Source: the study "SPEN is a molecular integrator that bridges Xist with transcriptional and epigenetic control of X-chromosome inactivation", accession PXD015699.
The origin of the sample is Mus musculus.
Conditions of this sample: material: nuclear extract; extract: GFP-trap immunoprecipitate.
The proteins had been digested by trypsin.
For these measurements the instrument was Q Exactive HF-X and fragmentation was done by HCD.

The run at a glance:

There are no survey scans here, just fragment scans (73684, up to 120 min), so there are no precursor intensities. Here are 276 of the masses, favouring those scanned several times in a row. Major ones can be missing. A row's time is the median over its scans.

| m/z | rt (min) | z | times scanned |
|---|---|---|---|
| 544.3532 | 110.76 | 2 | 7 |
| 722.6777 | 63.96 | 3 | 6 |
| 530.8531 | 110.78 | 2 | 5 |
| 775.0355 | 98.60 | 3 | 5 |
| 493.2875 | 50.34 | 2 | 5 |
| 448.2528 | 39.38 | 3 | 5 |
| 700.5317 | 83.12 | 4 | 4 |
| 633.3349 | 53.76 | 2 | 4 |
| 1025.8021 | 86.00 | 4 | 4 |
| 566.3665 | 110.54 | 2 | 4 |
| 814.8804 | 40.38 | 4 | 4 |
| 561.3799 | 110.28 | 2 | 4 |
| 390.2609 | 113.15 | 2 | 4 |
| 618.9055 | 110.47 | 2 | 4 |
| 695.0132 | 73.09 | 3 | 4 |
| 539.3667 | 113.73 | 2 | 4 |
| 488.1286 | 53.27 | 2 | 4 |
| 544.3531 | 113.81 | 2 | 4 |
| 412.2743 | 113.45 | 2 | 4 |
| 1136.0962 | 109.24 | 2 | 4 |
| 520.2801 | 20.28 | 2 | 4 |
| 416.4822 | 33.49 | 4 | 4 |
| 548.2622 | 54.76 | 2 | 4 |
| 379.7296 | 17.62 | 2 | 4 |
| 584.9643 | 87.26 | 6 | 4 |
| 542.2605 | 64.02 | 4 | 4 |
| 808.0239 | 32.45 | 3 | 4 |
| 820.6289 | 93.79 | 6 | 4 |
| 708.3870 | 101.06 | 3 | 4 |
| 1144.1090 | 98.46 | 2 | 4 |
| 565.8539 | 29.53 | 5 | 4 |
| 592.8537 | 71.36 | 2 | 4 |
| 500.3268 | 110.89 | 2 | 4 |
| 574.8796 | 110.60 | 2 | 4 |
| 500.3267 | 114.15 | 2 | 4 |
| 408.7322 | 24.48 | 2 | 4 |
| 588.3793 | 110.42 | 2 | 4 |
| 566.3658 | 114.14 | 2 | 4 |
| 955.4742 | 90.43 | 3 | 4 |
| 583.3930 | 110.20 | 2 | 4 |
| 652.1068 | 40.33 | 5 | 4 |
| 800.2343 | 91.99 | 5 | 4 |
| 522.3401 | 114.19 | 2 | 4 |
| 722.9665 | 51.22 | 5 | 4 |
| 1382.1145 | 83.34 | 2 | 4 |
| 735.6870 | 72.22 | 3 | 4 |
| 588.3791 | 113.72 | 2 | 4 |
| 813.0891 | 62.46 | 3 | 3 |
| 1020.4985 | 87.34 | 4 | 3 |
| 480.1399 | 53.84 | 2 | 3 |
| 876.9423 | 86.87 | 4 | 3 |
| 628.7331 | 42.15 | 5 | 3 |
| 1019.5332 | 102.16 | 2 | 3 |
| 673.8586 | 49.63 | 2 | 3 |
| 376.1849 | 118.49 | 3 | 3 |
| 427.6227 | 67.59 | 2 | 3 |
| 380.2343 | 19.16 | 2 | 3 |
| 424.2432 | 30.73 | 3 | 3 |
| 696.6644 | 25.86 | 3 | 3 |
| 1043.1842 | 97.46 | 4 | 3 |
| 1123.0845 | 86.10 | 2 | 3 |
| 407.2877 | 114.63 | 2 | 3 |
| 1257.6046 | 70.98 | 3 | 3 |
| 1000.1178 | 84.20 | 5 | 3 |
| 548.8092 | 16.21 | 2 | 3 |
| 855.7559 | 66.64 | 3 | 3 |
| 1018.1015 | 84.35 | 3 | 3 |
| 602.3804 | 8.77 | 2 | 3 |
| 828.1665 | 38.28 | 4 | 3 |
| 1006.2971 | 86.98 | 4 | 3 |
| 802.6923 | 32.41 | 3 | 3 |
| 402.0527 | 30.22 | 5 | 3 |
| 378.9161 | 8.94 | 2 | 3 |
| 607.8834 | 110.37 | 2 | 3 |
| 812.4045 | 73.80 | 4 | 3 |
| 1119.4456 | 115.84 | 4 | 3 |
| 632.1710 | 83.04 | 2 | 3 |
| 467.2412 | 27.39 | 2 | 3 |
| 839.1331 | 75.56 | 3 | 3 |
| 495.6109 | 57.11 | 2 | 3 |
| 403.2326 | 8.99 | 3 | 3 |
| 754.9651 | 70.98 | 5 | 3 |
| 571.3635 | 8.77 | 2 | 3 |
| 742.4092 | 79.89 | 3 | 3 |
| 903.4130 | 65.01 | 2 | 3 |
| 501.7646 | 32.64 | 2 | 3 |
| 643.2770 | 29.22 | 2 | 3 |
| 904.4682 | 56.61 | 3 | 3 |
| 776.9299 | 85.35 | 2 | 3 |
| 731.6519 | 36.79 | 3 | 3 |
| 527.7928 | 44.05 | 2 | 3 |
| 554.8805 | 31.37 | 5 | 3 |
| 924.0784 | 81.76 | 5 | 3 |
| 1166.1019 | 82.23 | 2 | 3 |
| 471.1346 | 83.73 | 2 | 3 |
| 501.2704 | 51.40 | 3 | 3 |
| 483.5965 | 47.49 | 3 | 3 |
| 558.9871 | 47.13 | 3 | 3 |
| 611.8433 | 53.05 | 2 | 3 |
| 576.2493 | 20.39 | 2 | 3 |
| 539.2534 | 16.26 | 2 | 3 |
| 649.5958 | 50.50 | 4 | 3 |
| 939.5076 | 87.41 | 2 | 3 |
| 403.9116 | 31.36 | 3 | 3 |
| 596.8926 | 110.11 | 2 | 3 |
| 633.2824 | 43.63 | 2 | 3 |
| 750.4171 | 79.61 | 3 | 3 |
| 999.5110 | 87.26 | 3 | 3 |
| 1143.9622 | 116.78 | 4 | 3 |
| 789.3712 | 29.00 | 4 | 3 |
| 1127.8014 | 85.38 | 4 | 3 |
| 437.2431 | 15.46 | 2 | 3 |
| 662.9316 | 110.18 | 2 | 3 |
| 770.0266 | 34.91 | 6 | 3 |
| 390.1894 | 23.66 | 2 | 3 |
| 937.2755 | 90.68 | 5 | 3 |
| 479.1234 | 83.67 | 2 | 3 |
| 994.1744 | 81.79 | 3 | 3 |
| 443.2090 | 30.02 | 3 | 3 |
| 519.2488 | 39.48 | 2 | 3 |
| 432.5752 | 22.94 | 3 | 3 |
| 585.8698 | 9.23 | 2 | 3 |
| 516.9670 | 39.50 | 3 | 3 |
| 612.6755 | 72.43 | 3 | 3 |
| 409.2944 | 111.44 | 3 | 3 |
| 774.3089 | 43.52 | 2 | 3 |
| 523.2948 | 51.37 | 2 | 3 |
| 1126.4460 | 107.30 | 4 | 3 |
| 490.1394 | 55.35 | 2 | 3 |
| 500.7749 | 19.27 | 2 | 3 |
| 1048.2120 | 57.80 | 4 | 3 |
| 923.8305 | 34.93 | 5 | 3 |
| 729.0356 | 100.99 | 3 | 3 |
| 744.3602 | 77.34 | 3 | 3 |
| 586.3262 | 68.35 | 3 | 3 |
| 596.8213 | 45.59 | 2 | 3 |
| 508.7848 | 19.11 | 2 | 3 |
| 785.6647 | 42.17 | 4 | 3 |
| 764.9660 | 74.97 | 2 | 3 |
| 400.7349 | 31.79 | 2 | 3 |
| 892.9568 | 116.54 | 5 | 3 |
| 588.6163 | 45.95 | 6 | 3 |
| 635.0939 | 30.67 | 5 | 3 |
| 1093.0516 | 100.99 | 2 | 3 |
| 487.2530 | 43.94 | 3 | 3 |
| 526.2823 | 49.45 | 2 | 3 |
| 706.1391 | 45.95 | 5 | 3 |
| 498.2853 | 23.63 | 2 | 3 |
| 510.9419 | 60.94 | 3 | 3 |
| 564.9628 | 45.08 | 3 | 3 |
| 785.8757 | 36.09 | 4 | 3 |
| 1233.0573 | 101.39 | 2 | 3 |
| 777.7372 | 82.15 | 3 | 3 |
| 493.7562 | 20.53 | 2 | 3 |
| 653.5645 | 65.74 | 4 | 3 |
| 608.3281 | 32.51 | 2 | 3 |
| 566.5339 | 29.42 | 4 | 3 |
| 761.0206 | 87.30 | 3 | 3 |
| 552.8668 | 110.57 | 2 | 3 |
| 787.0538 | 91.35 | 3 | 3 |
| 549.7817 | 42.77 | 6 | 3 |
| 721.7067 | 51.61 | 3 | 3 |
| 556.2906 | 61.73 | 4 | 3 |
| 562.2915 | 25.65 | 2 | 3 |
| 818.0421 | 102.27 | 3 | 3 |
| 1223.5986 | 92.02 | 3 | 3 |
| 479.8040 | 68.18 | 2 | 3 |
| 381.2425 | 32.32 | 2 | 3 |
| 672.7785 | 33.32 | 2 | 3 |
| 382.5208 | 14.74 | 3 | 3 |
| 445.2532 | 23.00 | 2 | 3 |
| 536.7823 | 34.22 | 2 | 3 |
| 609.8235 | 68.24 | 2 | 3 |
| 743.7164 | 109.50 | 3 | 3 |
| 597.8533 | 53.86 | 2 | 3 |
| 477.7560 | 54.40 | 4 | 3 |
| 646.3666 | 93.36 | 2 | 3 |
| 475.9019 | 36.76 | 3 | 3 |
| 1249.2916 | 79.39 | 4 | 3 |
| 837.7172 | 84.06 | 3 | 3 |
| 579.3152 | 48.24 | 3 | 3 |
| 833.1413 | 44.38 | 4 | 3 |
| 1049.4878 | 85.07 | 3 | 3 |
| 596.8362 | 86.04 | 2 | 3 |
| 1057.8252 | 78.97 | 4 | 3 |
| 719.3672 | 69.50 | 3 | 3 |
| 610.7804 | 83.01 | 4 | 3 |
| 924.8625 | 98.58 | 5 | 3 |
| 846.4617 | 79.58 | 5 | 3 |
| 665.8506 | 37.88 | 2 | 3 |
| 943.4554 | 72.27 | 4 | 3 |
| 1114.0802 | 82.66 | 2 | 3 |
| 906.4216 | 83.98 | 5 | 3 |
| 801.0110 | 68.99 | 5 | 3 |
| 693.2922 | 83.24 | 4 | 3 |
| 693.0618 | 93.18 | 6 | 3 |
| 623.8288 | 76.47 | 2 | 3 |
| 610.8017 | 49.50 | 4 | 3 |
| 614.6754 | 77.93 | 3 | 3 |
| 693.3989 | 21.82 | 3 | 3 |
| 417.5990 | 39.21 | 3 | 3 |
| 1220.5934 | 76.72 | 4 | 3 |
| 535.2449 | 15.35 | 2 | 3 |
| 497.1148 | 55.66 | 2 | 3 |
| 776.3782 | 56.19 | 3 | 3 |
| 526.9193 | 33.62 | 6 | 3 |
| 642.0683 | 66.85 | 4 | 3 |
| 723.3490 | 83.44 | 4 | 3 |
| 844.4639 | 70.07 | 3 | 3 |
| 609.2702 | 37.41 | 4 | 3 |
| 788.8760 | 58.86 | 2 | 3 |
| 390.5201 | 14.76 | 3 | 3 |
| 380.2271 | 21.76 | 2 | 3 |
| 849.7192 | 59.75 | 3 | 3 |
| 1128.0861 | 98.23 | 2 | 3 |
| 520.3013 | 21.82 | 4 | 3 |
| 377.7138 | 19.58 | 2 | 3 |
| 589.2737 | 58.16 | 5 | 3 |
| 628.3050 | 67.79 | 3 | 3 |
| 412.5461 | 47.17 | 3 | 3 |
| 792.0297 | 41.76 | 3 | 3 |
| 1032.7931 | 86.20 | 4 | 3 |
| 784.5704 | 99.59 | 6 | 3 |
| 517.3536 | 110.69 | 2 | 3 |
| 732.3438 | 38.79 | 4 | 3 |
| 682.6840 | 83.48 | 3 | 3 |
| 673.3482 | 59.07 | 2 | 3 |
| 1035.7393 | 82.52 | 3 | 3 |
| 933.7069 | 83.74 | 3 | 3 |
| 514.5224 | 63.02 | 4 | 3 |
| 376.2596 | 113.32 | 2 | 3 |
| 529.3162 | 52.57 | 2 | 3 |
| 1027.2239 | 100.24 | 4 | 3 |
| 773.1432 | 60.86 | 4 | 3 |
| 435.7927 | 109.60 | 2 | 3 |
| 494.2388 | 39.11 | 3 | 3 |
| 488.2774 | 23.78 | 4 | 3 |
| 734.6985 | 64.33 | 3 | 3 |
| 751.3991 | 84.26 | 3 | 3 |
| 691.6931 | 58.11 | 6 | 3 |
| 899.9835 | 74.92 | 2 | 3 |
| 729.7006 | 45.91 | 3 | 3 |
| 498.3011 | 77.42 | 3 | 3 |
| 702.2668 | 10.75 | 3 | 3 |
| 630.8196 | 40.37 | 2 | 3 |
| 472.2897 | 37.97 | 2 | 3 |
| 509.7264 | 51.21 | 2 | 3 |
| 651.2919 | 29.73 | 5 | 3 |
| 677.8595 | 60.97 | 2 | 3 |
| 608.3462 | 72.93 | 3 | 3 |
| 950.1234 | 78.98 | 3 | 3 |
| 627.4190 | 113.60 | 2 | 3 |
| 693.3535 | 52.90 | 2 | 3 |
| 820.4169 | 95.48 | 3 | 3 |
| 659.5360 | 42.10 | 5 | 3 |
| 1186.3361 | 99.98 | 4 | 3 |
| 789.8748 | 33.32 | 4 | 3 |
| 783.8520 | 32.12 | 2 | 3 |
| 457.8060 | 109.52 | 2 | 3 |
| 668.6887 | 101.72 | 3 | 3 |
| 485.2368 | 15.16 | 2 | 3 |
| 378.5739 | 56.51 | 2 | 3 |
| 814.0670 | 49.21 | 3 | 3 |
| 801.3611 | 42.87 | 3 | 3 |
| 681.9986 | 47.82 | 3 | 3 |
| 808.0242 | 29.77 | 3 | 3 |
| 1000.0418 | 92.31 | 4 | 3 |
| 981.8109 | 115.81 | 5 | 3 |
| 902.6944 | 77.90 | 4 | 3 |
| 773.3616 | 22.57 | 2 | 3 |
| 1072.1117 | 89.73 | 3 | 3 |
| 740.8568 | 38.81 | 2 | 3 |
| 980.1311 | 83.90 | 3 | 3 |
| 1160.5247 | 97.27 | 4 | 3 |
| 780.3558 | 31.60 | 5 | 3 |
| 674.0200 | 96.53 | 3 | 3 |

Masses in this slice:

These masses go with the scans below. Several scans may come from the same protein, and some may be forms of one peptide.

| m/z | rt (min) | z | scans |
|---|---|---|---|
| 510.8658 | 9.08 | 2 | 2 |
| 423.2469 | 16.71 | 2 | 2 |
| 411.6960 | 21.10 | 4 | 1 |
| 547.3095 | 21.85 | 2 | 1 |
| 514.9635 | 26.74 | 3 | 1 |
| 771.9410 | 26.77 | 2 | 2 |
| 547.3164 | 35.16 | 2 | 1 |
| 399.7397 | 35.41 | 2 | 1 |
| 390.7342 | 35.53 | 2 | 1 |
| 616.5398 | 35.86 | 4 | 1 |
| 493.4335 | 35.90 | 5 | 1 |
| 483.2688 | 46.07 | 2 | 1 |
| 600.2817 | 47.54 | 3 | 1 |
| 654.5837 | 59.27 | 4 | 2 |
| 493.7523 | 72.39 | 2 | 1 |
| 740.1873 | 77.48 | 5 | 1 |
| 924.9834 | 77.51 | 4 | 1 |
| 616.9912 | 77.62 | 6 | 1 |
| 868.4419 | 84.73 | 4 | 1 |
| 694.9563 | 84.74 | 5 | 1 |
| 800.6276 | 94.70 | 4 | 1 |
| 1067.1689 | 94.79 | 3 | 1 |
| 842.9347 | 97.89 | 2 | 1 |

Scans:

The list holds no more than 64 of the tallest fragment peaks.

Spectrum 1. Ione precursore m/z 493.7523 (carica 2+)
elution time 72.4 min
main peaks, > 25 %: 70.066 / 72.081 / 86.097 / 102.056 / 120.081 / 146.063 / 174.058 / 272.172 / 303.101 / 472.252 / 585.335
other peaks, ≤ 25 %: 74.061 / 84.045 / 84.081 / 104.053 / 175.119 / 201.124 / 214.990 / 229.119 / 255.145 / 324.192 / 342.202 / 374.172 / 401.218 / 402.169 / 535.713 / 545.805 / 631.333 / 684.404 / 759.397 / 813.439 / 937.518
Matches:
  (ac)-MEVLAEPR (99%)
Interpreted peaks:
- immonium L/I, 86.097
- y2, 272.172
- y5, 585.335
- b2, 303.101
- b1, 174.058
- y4, 472.252
- immonium E, 102.056
- a1, 146.063
- immonium V, 72.081
- immonium P, 70.066
- y6, 684.404
- y1, 175.119
- immonium M, 104.053
- internal EV-CO, 201.124
- b3, 402.169
- y2-NH3, 255.145
- y3, 401.218
- immonium E-H2O, 84.045
- y7, 813.439
- internal EV, 229.119
- internal EVL-H2O, 324.192
- a3, 374.172
- internal EVL, 342.202

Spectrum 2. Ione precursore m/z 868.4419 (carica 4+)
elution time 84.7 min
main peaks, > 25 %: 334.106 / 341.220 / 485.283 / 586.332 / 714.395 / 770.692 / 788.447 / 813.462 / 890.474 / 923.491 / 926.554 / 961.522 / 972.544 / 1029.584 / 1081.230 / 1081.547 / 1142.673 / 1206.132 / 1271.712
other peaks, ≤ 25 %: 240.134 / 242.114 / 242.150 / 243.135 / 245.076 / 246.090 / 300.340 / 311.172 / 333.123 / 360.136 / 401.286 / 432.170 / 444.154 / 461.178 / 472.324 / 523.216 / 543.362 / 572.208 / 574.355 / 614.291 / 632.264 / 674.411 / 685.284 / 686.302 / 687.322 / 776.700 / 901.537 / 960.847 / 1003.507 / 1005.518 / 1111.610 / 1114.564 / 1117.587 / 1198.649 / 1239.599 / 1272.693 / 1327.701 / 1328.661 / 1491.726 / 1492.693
Matches:
  ETCQQLVEKPKDADSLFEHELGALNMAALLR picked at isotope +1 (90%)
Interpreted peaks:
- y10, 1029.584
- y11, 1142.673
- y16-H2O(2+), 890.474
- b3, 334.106
- y7, 788.447
- y12, 1271.712
- internal QLV, 341.220
- y22(2+), 1206.132
- y8, 901.537
- y5, 543.362
- b20(3+), 776.700
- y26(3+), 960.847
- y4, 472.324
- y6, 674.411
- b5-H2O, 572.208
- b4-H2O, 444.154
- internal LGA, 242.150
- internal TCQ, 333.123
- y3, 401.286
- internal CQQ, 360.136

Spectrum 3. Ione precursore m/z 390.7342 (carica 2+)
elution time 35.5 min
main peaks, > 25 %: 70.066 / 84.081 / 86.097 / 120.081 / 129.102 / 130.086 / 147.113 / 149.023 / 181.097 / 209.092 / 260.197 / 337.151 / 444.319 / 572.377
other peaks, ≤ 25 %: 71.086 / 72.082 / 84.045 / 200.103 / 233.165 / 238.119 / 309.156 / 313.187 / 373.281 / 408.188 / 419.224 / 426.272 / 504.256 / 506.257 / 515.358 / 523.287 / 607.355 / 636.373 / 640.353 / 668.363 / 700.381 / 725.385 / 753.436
Matches:
  (pyro)-EPGAALLK (75%)
Interpreted peaks:
- b2, 209.092
- immonium L/I, 86.097
- y1, 147.113
- a2, 181.097
- immonium P, 70.066
- y1-H2O, 129.102
- y2, 260.197
- y1-NH3, 130.086
- immonium K-NH3, 84.081
- y6, 572.377
- y4, 444.319
- b4, 337.151
- internal GAA, 200.103
- a4, 309.156
- internal GAAL, 313.187
- a3, 238.119
- b5, 408.188
- y3, 373.281
- a1, 84.045
- y5, 515.358

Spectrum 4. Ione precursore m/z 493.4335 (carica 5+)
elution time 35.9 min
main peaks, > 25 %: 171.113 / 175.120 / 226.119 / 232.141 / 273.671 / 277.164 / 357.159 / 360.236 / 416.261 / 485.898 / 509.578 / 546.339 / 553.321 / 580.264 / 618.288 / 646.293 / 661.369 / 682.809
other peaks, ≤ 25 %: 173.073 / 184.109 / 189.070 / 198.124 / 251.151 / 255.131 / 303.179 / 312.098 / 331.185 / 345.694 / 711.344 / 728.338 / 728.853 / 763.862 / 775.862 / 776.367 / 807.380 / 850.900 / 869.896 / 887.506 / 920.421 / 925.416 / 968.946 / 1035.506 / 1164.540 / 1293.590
Matches:
  AVPQMPTGMEKEEESEHHLQR (99%)
Interpreted peaks:
- y1, 175.120
- y4, 553.321
- b2, 171.113
- y3, 416.261
- internal PQM, 357.159
- y14(3+), 580.264
- y4(2+), 277.164
- y11(2+), 711.344
- y5(2+), 345.694
- y16(2+), 968.946
- y15(2+), 920.421
- y2, 303.179
- y12(2+) isotope, 776.367
- y14(2+), 869.896
- y12(2+), 775.862
- y9, 1164.540
- y10, 1293.590
- y8, 1035.506

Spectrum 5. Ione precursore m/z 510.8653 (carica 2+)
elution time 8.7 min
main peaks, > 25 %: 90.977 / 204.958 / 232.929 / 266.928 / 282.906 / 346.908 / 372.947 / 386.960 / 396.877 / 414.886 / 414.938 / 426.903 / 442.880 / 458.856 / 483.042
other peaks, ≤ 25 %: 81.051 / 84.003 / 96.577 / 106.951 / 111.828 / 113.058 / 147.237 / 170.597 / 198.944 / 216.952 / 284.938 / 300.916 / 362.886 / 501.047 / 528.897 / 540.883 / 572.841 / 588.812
Matches: unidentified

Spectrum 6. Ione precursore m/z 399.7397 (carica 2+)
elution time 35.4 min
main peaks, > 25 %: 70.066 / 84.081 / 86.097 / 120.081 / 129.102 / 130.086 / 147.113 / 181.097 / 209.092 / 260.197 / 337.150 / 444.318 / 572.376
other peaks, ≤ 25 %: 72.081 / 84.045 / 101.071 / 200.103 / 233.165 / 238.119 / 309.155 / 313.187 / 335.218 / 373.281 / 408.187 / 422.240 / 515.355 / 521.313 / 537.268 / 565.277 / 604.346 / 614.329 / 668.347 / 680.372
Matches:
  EPGAALLK (99%)
Interpreted peaks:
- b2-H2O, 209.092
- immonium L/I, 86.097
- y1, 147.113
- y1-H2O, 129.102
- y6, 572.376
- immonium P, 70.066
- y2, 260.197
- y4, 444.318
- immonium K-NH3, 84.081
- y1-NH3, 130.086
- b4-H2O, 337.150
- b5-H2O, 408.187
- internal GAAL, 313.187
- y7(2+), 335.218
- internal GAA, 200.103
- y3, 373.281
- immonium E-H2O, 84.045
- y5, 515.355

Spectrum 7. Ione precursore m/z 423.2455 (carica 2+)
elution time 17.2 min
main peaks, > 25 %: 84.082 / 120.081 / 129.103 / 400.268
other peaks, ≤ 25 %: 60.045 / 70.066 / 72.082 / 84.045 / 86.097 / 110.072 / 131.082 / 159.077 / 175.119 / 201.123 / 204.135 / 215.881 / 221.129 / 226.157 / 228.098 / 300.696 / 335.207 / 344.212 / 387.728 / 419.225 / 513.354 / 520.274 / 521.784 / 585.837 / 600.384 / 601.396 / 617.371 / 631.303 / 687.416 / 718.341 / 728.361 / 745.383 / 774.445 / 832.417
Matches:
  ASSSLPKR (99%)
Interpreted peaks:
- y3, 400.268
- immonium K-NH3, 84.082
- a2, 131.082
- b2, 159.077
- immonium L/I, 86.097
- y6, 687.416
- y1, 175.119
- y5, 600.384
- y6(2+), 344.212
- immonium P, 70.066
- y7(2+), 387.728
- immonium S, 60.045
- y5(2+), 300.696
- b3-H2O, 228.098
- y6-H2O(2+), 335.207
- y4, 513.354
- internal SL, 201.123
- internal PK, 226.157
- y7, 774.445

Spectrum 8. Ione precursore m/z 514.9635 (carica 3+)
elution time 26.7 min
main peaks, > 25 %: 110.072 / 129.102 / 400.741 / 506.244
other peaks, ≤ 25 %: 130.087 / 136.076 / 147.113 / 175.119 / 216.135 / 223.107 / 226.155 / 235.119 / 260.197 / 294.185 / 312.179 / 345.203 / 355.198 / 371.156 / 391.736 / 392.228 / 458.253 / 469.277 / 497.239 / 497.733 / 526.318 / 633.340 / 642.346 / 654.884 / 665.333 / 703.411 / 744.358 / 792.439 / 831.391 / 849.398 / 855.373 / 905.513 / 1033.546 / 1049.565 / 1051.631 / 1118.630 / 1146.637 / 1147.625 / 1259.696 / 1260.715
Matches:
  HPKEPREPGAALLK (90%)
Interpreted peaks:
- immonium H, 110.072
- y1-H2O, 129.102
- y13(2+), 703.411
- y1, 147.113
- y1-NH3, 130.087
- b2, 235.119
- y10(2+), 526.318
- y2, 260.197
- b12(2+), 642.346
- b12-H2O(2+), 633.340
- y9-NH3(2+), 469.277
- y12(2+), 654.884
- internal PKE, 355.198
- b3-H2O, 345.203
- y10, 1051.631

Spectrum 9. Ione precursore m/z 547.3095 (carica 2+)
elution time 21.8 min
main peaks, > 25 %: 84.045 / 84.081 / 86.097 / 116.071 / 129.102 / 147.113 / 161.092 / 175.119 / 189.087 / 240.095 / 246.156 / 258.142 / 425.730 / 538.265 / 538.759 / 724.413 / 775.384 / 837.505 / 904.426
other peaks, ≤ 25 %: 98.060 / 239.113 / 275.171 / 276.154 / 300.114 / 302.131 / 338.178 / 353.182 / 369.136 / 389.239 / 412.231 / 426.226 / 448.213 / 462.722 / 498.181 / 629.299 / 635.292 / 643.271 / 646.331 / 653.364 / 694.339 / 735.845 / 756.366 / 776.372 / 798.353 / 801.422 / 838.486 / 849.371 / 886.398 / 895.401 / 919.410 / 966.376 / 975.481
Matches:
  QQLAQLHQK (99%)
Interpreted peaks:
- immonium L/I, 86.097
- y1-H2O, 129.102
- y1, 147.113
- immonium K-NH3, 84.081
- y2-NH3, 258.142
- b2-NH3, 240.095
- y7, 837.505
- y6, 724.413
- immonium Q-NH3, 84.045
- y3, 412.231
- b3-NH3, 353.182
- y2, 275.171
- b2-H2O, 239.113
- y5, 653.364
- b7-H2O, 801.422

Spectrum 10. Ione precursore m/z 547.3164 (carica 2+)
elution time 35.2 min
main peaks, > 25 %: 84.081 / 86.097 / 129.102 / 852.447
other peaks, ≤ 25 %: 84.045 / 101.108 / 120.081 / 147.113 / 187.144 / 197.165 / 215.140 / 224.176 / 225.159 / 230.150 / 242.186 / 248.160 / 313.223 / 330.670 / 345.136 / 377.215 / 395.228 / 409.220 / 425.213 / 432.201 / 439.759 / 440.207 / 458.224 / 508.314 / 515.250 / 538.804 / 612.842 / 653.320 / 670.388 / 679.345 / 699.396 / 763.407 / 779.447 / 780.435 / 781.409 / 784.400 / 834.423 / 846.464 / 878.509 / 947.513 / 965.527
Matches:
  KLAGSELFTK (99%)
Interpreted peaks:
- y1-H2O, 129.102
- immonium K-NH3, 84.081
- y8, 852.447
- immonium L/I, 86.097
- y9, 965.527
- y1, 147.113
- y2, 248.160
- y7, 781.409
- immonium F, 120.081
- y3, 395.228
- a1, 101.108
- b2, 242.186
- parent-NH3(2+), 538.804
- b7, 699.396
- b2-H2O, 224.176
- immonium E-H2O, 84.045
- b2-NH3, 225.159
- y4, 508.314
- y2-H2O, 230.150
- b8, 846.464
- y7-H2O, 763.407
- b9, 947.513
- b3, 313.223
- y3-H2O, 377.215

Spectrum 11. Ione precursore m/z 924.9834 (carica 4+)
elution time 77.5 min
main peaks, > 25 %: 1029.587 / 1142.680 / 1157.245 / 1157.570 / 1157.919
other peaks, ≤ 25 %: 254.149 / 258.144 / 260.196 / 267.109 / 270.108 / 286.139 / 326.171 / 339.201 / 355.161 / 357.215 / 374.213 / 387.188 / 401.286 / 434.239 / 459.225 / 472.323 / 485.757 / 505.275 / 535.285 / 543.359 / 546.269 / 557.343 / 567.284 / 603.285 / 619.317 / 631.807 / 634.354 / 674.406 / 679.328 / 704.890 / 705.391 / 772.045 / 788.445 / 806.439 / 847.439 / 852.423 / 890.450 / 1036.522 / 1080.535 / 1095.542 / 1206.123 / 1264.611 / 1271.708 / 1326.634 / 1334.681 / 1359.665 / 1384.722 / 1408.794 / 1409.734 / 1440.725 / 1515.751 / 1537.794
Matches:
  VKETCQQLVEKPKDADSLFEHELGALNMAALLR (90%)
Interpreted peaks:
- y31(3+) isotope, 1157.570
- y10, 1029.587
- y11, 1142.680
- y31(3+), 1157.245
- y22(2+), 1206.123
- y12, 1271.708
- b22(3+), 852.423
- y7, 788.445
- y13(2+) isotope, 705.391
- b3, 357.215
- b19(2+), 1080.535
- y13(2+), 704.890
- b23(2+), 1334.681
- y5, 543.359
- y6, 674.406
- y13, 1408.794
- b3-H2O, 339.201
- internal EH, 267.109
- y4, 472.323
- y14, 1537.794
- internal ADSL, 387.188
- internal KE, 258.144
- y3, 401.286

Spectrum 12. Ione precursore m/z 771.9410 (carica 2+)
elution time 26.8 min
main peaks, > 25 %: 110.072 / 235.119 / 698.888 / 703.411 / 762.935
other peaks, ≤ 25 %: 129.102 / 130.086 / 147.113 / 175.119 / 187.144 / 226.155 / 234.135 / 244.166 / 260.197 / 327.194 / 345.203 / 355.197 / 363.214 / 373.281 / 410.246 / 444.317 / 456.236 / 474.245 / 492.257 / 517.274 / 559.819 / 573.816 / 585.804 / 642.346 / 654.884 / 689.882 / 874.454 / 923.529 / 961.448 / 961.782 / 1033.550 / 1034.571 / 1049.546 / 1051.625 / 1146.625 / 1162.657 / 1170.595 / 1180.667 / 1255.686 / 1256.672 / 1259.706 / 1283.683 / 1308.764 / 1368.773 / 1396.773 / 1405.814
The same neutral mass as scan 8, at another charge and at about the same time. The peaks in common include scan 8's b2, b12(2+), y1, y2, y10, y12(2+) and y13(2+).
Matches:
  HPKEPREPGAALLK (99%)
Interpreted peaks:
- parent-H2O(2+), 762.935
- y13(2+), 703.411
- b2, 235.119
- immonium H, 110.072
- b13(2+), 698.888
- y12, 1308.764
- b3-H2O, 345.203
- b12(2+), 642.346
- y10, 1051.625
- y1, 147.113
- y1-H2O, 129.102
- b13-H2O(2+), 689.882
- y2, 260.197
- y11, 1180.667
- y13, 1405.814
- y12(2+), 654.884
- y1-NH3, 130.086
- b4-H2O, 474.245
- b12, 1283.683
- b11(2+), 585.804
- internal PK, 226.155
- b4, 492.257
- internal PKE, 355.197
- y3, 373.281
- b13, 1396.773
- b7, 874.454
- y11-H2O, 1162.657
- b11, 1170.595
- y4, 444.317
- a12, 1255.686
- b3, 363.214
- a13, 1368.773

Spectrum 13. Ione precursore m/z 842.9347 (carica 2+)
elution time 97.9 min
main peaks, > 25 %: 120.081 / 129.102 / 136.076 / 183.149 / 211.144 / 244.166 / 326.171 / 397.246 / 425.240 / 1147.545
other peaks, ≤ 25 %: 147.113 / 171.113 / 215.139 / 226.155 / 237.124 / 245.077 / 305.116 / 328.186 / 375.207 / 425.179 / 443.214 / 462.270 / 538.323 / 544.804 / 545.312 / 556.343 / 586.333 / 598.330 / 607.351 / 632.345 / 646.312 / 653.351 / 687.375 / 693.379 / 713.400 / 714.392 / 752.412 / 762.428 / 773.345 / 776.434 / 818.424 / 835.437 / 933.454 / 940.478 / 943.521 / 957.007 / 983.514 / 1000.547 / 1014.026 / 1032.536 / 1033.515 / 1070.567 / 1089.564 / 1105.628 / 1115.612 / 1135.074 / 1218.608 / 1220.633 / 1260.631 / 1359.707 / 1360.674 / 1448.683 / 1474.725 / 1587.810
Matches:
  PLDVIDVDWSGLMPK (99%)
Interpreted peaks:
- b3, 326.171
- y1-H2O, 129.102
- a2, 183.149
- b4, 425.240
- y2, 244.166
- y10, 1147.545
- a4, 397.246
- b2, 211.144
- y11, 1260.631
- y13, 1474.725
- y8, 933.454
- y7, 818.424
- y1, 147.113
- y5, 545.312
- y3, 375.207
- b6, 653.351
- internal GL, 171.113
- y6, 632.345
- y2-H2O, 226.155
- y12, 1359.707
- b5, 538.323
- internal LDV, 328.186
- internal DVID, 443.214
- y14, 1587.810

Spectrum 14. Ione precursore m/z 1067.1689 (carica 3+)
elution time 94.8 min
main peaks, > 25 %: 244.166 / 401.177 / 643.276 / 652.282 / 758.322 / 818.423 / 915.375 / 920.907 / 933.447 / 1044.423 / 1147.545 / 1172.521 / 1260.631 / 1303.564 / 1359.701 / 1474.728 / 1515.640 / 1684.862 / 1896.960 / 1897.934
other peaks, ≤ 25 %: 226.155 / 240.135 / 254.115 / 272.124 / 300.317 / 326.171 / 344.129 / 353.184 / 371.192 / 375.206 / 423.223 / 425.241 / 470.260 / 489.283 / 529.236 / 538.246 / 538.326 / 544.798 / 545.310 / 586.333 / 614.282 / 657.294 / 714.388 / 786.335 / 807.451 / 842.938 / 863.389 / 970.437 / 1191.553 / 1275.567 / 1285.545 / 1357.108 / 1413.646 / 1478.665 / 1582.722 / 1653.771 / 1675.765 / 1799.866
Against scan 13, this peptide measures about 1514.63 Da heavier. Recurring here: that scan's y3, y5, y7, y8, y10, y11, y12 and y13.
Matches:
  REDQQEEEKMPDPLDVIDVDWSGLMPK (99%)
Interpreted peaks:
- y2, 244.166
- b12(2+), 758.322
- y15, 1684.862
- b10, 1303.564
- b10(2+), 652.282
- b8, 1044.423
- y10, 1147.545
- b12, 1515.640
- y11, 1260.631
- b9, 1172.521
- b15(2+), 920.907
- b7, 915.375
- y17, 1896.960
- y12, 1359.701
- y7, 818.423
- b3, 401.177
- y13, 1474.728
- b10-H2O(2+), 643.276
- y8, 933.447
- y3, 375.206
- b6, 786.335
- b20(2+), 1191.553
- internal DPL, 326.171
- b16(2+), 970.437
- y15(2+), 842.938
- y2-H2O, 226.155
- internal PLDV, 425.241
- b14(2+), 863.389
- b25(2+), 1478.665
- b21-H2O(2+), 1275.567
- b10-H2O, 1285.545
- b5, 657.294
- y5, 545.310
- b4, 529.236
- internal MPD, 344.129
- internal PDPL, 423.223
- y16, 1799.866
- internal PLDVI, 538.326

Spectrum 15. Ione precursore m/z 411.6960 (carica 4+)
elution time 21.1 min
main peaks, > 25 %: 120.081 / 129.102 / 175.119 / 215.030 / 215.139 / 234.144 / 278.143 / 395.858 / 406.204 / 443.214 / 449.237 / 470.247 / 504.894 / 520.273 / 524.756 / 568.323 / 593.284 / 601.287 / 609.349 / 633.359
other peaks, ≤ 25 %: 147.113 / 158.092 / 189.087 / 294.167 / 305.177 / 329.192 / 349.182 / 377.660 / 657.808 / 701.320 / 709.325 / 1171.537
Matches:
  LESEHERDLEGSSR (99%)
Interpreted peaks:
- y4, 406.204
- y1, 175.119
- y10(2+), 593.284
- y9(2+), 524.756
- a2, 215.139
- y10(3+), 395.858
- y11(2+), 657.808
- y1-NH3, 158.092
- y12(2+), 701.320
- y3, 349.182

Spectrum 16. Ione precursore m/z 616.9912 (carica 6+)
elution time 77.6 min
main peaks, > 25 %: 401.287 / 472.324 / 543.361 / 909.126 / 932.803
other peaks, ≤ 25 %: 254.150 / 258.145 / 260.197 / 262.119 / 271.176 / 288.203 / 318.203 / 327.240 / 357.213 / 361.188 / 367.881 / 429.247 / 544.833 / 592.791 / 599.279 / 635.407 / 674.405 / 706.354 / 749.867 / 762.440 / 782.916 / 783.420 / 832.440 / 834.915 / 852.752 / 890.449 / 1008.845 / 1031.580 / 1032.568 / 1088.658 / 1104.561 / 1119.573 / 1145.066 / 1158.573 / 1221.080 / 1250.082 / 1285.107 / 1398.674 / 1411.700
The same neutral mass as scan 11, at another charge and at about the same time. Recurring here: that scan's b3, y3, y4, y5 and y6.
Matches:
  VKETCQQLVEKPKDADSLFEHELGALNMAALLR (90%)
Interpreted peaks:
- y4, 472.324
- y5, 543.361
- y3, 401.287
- b25(3+), 932.803
- b24(3+), 909.126
- y2, 288.203
- y6, 674.405
- y2-NH3, 271.176
- b3, 357.213
- b10, 1158.573
- internal KE, 258.145
- b20(2+), 1145.066
- b25(2+), 1398.674

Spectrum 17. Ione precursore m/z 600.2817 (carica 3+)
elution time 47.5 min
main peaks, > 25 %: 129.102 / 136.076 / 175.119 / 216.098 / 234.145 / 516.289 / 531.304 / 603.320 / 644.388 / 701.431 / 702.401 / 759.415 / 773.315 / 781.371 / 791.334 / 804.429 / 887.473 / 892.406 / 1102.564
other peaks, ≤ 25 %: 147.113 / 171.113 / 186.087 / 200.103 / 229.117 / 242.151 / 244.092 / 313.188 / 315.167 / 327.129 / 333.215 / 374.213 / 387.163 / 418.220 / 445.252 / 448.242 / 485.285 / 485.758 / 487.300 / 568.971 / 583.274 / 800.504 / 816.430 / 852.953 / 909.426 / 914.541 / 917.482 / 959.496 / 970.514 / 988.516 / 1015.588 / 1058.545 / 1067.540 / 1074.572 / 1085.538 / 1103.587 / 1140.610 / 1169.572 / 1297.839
Matches:
  M(ox)DRDLGSVQGFEDVSK (90%)
Interpreted peaks:
- y1-H2O, 129.102
- b7, 791.334
- y7, 781.371
- y2, 234.145
- y8-NH3, 892.406
- b7-H2O, 773.315
- y1, 147.113
- y4, 448.242
- y8, 909.426
- y3, 333.215
- b7-H2O(2+), 387.163

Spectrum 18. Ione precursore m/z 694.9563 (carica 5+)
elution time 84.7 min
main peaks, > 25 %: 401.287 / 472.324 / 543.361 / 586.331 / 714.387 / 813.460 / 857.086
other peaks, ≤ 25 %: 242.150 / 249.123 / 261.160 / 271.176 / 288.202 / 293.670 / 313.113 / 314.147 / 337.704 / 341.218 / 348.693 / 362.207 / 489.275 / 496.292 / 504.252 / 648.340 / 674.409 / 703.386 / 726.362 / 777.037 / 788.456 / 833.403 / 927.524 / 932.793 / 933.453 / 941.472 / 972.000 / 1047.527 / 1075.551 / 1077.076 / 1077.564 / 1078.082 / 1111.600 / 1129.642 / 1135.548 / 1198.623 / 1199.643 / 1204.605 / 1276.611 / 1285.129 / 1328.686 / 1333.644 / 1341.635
Matches:
  ETCQQLVEKPKDADSLFEHELGALNMAALLR picked at isotope +1 (90%)
Interpreted peaks:
- y4, 472.324
- y5, 543.361
- y3, 401.287
- b23(3+), 857.086
- b22(3+), 833.403
- y6, 674.409
- y2, 288.202
- b25(3+), 932.793
- b23(2+), 1285.129
- y7, 788.456
- internal LF, 261.160
- b24(2+), 1341.635
- b23-NH3(2+), 1276.611
- y2-NH3, 271.176
- internal QLV, 341.218
- internal QL, 242.150
- y6(2+), 337.704

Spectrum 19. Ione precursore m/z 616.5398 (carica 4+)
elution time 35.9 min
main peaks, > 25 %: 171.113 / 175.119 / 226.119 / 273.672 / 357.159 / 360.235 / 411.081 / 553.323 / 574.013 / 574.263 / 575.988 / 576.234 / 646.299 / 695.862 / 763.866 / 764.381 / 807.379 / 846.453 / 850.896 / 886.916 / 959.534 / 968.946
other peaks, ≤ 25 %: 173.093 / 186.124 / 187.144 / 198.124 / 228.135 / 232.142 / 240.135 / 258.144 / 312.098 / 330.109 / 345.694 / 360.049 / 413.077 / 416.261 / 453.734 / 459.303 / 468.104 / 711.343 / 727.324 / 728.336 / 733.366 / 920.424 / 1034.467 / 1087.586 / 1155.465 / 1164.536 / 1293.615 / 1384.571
Same neutral mass as scan 4, in a different charge state and at about the same time. The peaks in common include scan 4's y1, y3, y4, y5(2+), y9, y11(2+), y15(2+) and y16(2+).
Matches:
  AVPQMPTGMEKEEESEHHLQR (99%)
Interpreted peaks:
- y16(2+), 968.946
- y9-NH3(2+), 574.263
- y16(3+), 646.299
- y19(4+), 574.013
- b8-H2O, 764.381
- y1, 175.119
- b2, 171.113
- y4, 553.323
- internal PQM, 357.159
- y17(2+), 1034.467
- y15(2+), 920.424
- y3, 416.261
- y5(2+), 345.694
- y11(2+), 711.343
- y7(2+), 453.734
- y9, 1164.536

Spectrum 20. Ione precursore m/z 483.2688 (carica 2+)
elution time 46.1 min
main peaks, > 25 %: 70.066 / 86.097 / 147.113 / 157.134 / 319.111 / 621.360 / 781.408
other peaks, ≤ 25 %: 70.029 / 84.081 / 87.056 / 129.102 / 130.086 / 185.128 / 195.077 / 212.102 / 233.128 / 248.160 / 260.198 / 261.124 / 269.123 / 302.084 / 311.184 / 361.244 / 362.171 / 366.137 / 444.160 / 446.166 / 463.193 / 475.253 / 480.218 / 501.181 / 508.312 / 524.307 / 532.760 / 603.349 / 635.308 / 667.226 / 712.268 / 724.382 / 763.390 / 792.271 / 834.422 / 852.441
Against scan 10, the neutral mass is about 128.10 Da lighter. Recurring here: that scan's y1, y2, y4, y7 and y8. Shifted by that mass: that scan's b3 to 185.128 (b2 here).
Matches:
  LAGSELFTK (98%)
Interpreted peaks:
- immonium L/I, 86.097
- a2, 157.134
- y1, 147.113
- y7, 781.408
- b2, 185.128
- y1-H2O, 129.102
- y8, 852.441
- y1-NH3, 130.086
- immonium K-NH3, 84.081
- y2, 248.160
- y4, 508.312
- y7-H2O, 763.390
- y6, 724.382

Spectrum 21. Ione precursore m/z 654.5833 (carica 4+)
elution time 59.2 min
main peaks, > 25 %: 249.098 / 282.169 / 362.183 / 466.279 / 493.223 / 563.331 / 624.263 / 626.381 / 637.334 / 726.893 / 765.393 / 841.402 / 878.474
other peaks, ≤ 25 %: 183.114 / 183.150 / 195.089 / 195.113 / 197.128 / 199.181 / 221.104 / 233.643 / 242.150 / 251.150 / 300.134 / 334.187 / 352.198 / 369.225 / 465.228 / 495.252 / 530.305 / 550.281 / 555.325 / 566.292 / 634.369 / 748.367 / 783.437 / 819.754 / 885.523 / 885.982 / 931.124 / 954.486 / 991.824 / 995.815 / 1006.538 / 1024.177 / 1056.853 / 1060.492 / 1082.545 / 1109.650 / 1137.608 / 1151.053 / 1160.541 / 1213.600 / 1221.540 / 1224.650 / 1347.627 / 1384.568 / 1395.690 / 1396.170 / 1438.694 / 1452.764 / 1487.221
Matches: not identified

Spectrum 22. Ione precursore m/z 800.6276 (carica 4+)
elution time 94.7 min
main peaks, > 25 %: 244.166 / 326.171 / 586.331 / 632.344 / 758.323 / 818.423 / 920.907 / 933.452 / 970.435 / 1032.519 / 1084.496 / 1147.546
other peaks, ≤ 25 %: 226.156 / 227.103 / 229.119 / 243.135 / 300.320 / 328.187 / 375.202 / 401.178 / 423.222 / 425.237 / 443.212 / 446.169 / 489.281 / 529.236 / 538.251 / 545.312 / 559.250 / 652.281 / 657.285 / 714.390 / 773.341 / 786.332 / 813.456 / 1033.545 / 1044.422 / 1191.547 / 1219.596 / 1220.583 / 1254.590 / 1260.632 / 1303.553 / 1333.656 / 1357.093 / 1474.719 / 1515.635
Same neutral mass as scan 14, at another charge and at about the same time. Recurring here: that scan's y2, y3, y5, y7, y8, y10, y11 and y13.
Matches:
  REDQQEEEKMPDPLDVIDVDWSGLMPK (99%)
Interpreted peaks:
- b15(2+), 920.907
- y10, 1147.546
- y2, 244.166
- b12(2+), 758.323
- y8, 933.452
- internal DPL, 326.171
- b16(2+), 970.435
- y7, 818.423
- y6, 632.344
- y9, 1032.519
- b18(2+), 1084.496
- b8, 1044.422
- b20(2+), 1191.547
- y11, 1260.632
- y3, 375.202
- y5, 545.312
- b10, 1303.553
- internal PDPLD, 538.251
- b12, 1515.635
- b10(2+), 652.281
- b3, 401.178
- b6, 786.332
- internal LD, 229.119
- b4, 529.236
- y2-H2O, 226.156
- internal LDV, 328.187
- internal DVID, 443.212
- y13, 1474.719
- internal DWSG, 446.169
- internal PLDV, 425.237
- internal PDPL, 423.222

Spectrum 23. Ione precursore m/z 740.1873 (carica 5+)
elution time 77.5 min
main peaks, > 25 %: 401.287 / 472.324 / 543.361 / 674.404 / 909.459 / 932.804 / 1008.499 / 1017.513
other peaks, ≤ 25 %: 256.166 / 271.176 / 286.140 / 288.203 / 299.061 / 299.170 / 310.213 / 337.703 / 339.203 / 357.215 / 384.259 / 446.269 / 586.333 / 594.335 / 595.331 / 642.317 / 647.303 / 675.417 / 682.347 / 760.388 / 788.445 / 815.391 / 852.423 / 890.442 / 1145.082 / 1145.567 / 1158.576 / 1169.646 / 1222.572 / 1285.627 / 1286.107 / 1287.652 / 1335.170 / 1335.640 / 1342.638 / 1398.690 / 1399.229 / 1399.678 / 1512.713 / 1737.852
The same neutral mass as scan 16, at another charge and at about the same time. Shared peaks include scan 16's b20(2+), b25(2+), b25(3+), y2, y3, y4, y5 and y6.
Matches:
  VKETCQQLVEKPKDADSLFEHELGALNMAALLR (90%)
Interpreted peaks:
- y4, 472.324
- y5, 543.361
- b25(3+), 932.804
- b27(3+), 1008.499
- y6, 674.404
- y3, 401.287
- y7, 788.445
- b22(3+), 852.423
- y2, 288.203
- b10, 1158.576
- b25(2+), 1398.690
- b3, 357.215
- b20(2+), 1145.082
- y2-NH3, 271.176
- b3-H2O, 339.203
- y6(2+), 337.703
- y3-NH3, 384.259
- internal ALN, 299.170
- internal AAL, 256.166

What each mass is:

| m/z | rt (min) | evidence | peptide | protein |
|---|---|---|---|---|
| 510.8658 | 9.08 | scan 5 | no label | - |
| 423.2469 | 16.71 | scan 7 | ASSSLPKR | D8Ertd738e |
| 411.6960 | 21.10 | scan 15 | LESEHERDLEGSSR | Zc3h13 |
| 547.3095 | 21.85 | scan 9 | QQLAQLHQK | Epc2 |
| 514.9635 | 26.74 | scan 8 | HPKEPREPGAALLK | Zc3h13 |
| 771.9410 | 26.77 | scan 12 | HPKEPREPGAALLK | Zc3h13 |
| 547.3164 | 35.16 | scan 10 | KLAGSELFTK | Zc3h13 |
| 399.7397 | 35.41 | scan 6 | EPGAALLK | Zc3h13 |
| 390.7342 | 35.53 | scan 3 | (pyro)-EPGAALLK (uncertain) | Zc3h13, if the peptide is right |
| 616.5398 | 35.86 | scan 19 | AVPQMPTGMEKEEESEHHLQR | Epc2 (or a close relative) |
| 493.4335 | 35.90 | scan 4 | AVPQMPTGMEKEEESEHHLQR | Epc2 (or a close relative) |
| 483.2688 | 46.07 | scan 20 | LAGSELFTK | Zc3h13 |
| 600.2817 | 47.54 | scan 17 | M(ox)DRDLGSVQGFEDVSK | Zc3h13 |
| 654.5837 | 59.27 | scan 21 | no label | - |
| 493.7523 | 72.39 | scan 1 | (ac)-MEVLAEPR | Rad18 |
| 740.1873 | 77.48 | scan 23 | VKETCQQLVEKPKDADSLFEHELGALNMAALLR | Zc3h13 |
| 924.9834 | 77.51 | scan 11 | VKETCQQLVEKPKDADSLFEHELGALNMAALLR | Zc3h13 |
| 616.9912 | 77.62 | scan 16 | VKETCQQLVEKPKDADSLFEHELGALNMAALLR | Zc3h13 |
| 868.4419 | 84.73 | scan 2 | ETCQQLVEKPKDADSLFEHELGALNMAALLR picked at isotope +1 | Zc3h13 |
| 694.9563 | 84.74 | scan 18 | ETCQQLVEKPKDADSLFEHELGALNMAALLR picked at isotope +1 | Zc3h13 |
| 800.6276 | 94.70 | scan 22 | REDQQEEEKMPDPLDVIDVDWSGLMPK | Zc3h13 |
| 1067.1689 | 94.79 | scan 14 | REDQQEEEKMPDPLDVIDVDWSGLMPK | Zc3h13 |
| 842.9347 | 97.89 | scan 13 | PLDVIDVDWSGLMPK | Zc3h13 |

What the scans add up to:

- Scans 2, 6, 8, 10, 11, 12, 13, 14, 15, 16, 17, 18, 20, 22 and 23: 10 peptides of Zinc finger CCCH domain-containing protein 13 (Zc3h13, E9Q784). These scans cover residues 1455-1468, 1478-1493, 1541-1581 and 1596-1638 of its 1729 residues. Scan 3 may belong here too.
- Scans 4, 9 and 19: 2 peptides of Enhancer of polycomb homolog 2 (Epc2, Q8C0I4). These scans cover residues 37-57 and 597-605 of its 808 residues. 1 of the peptides could also come from a close relative.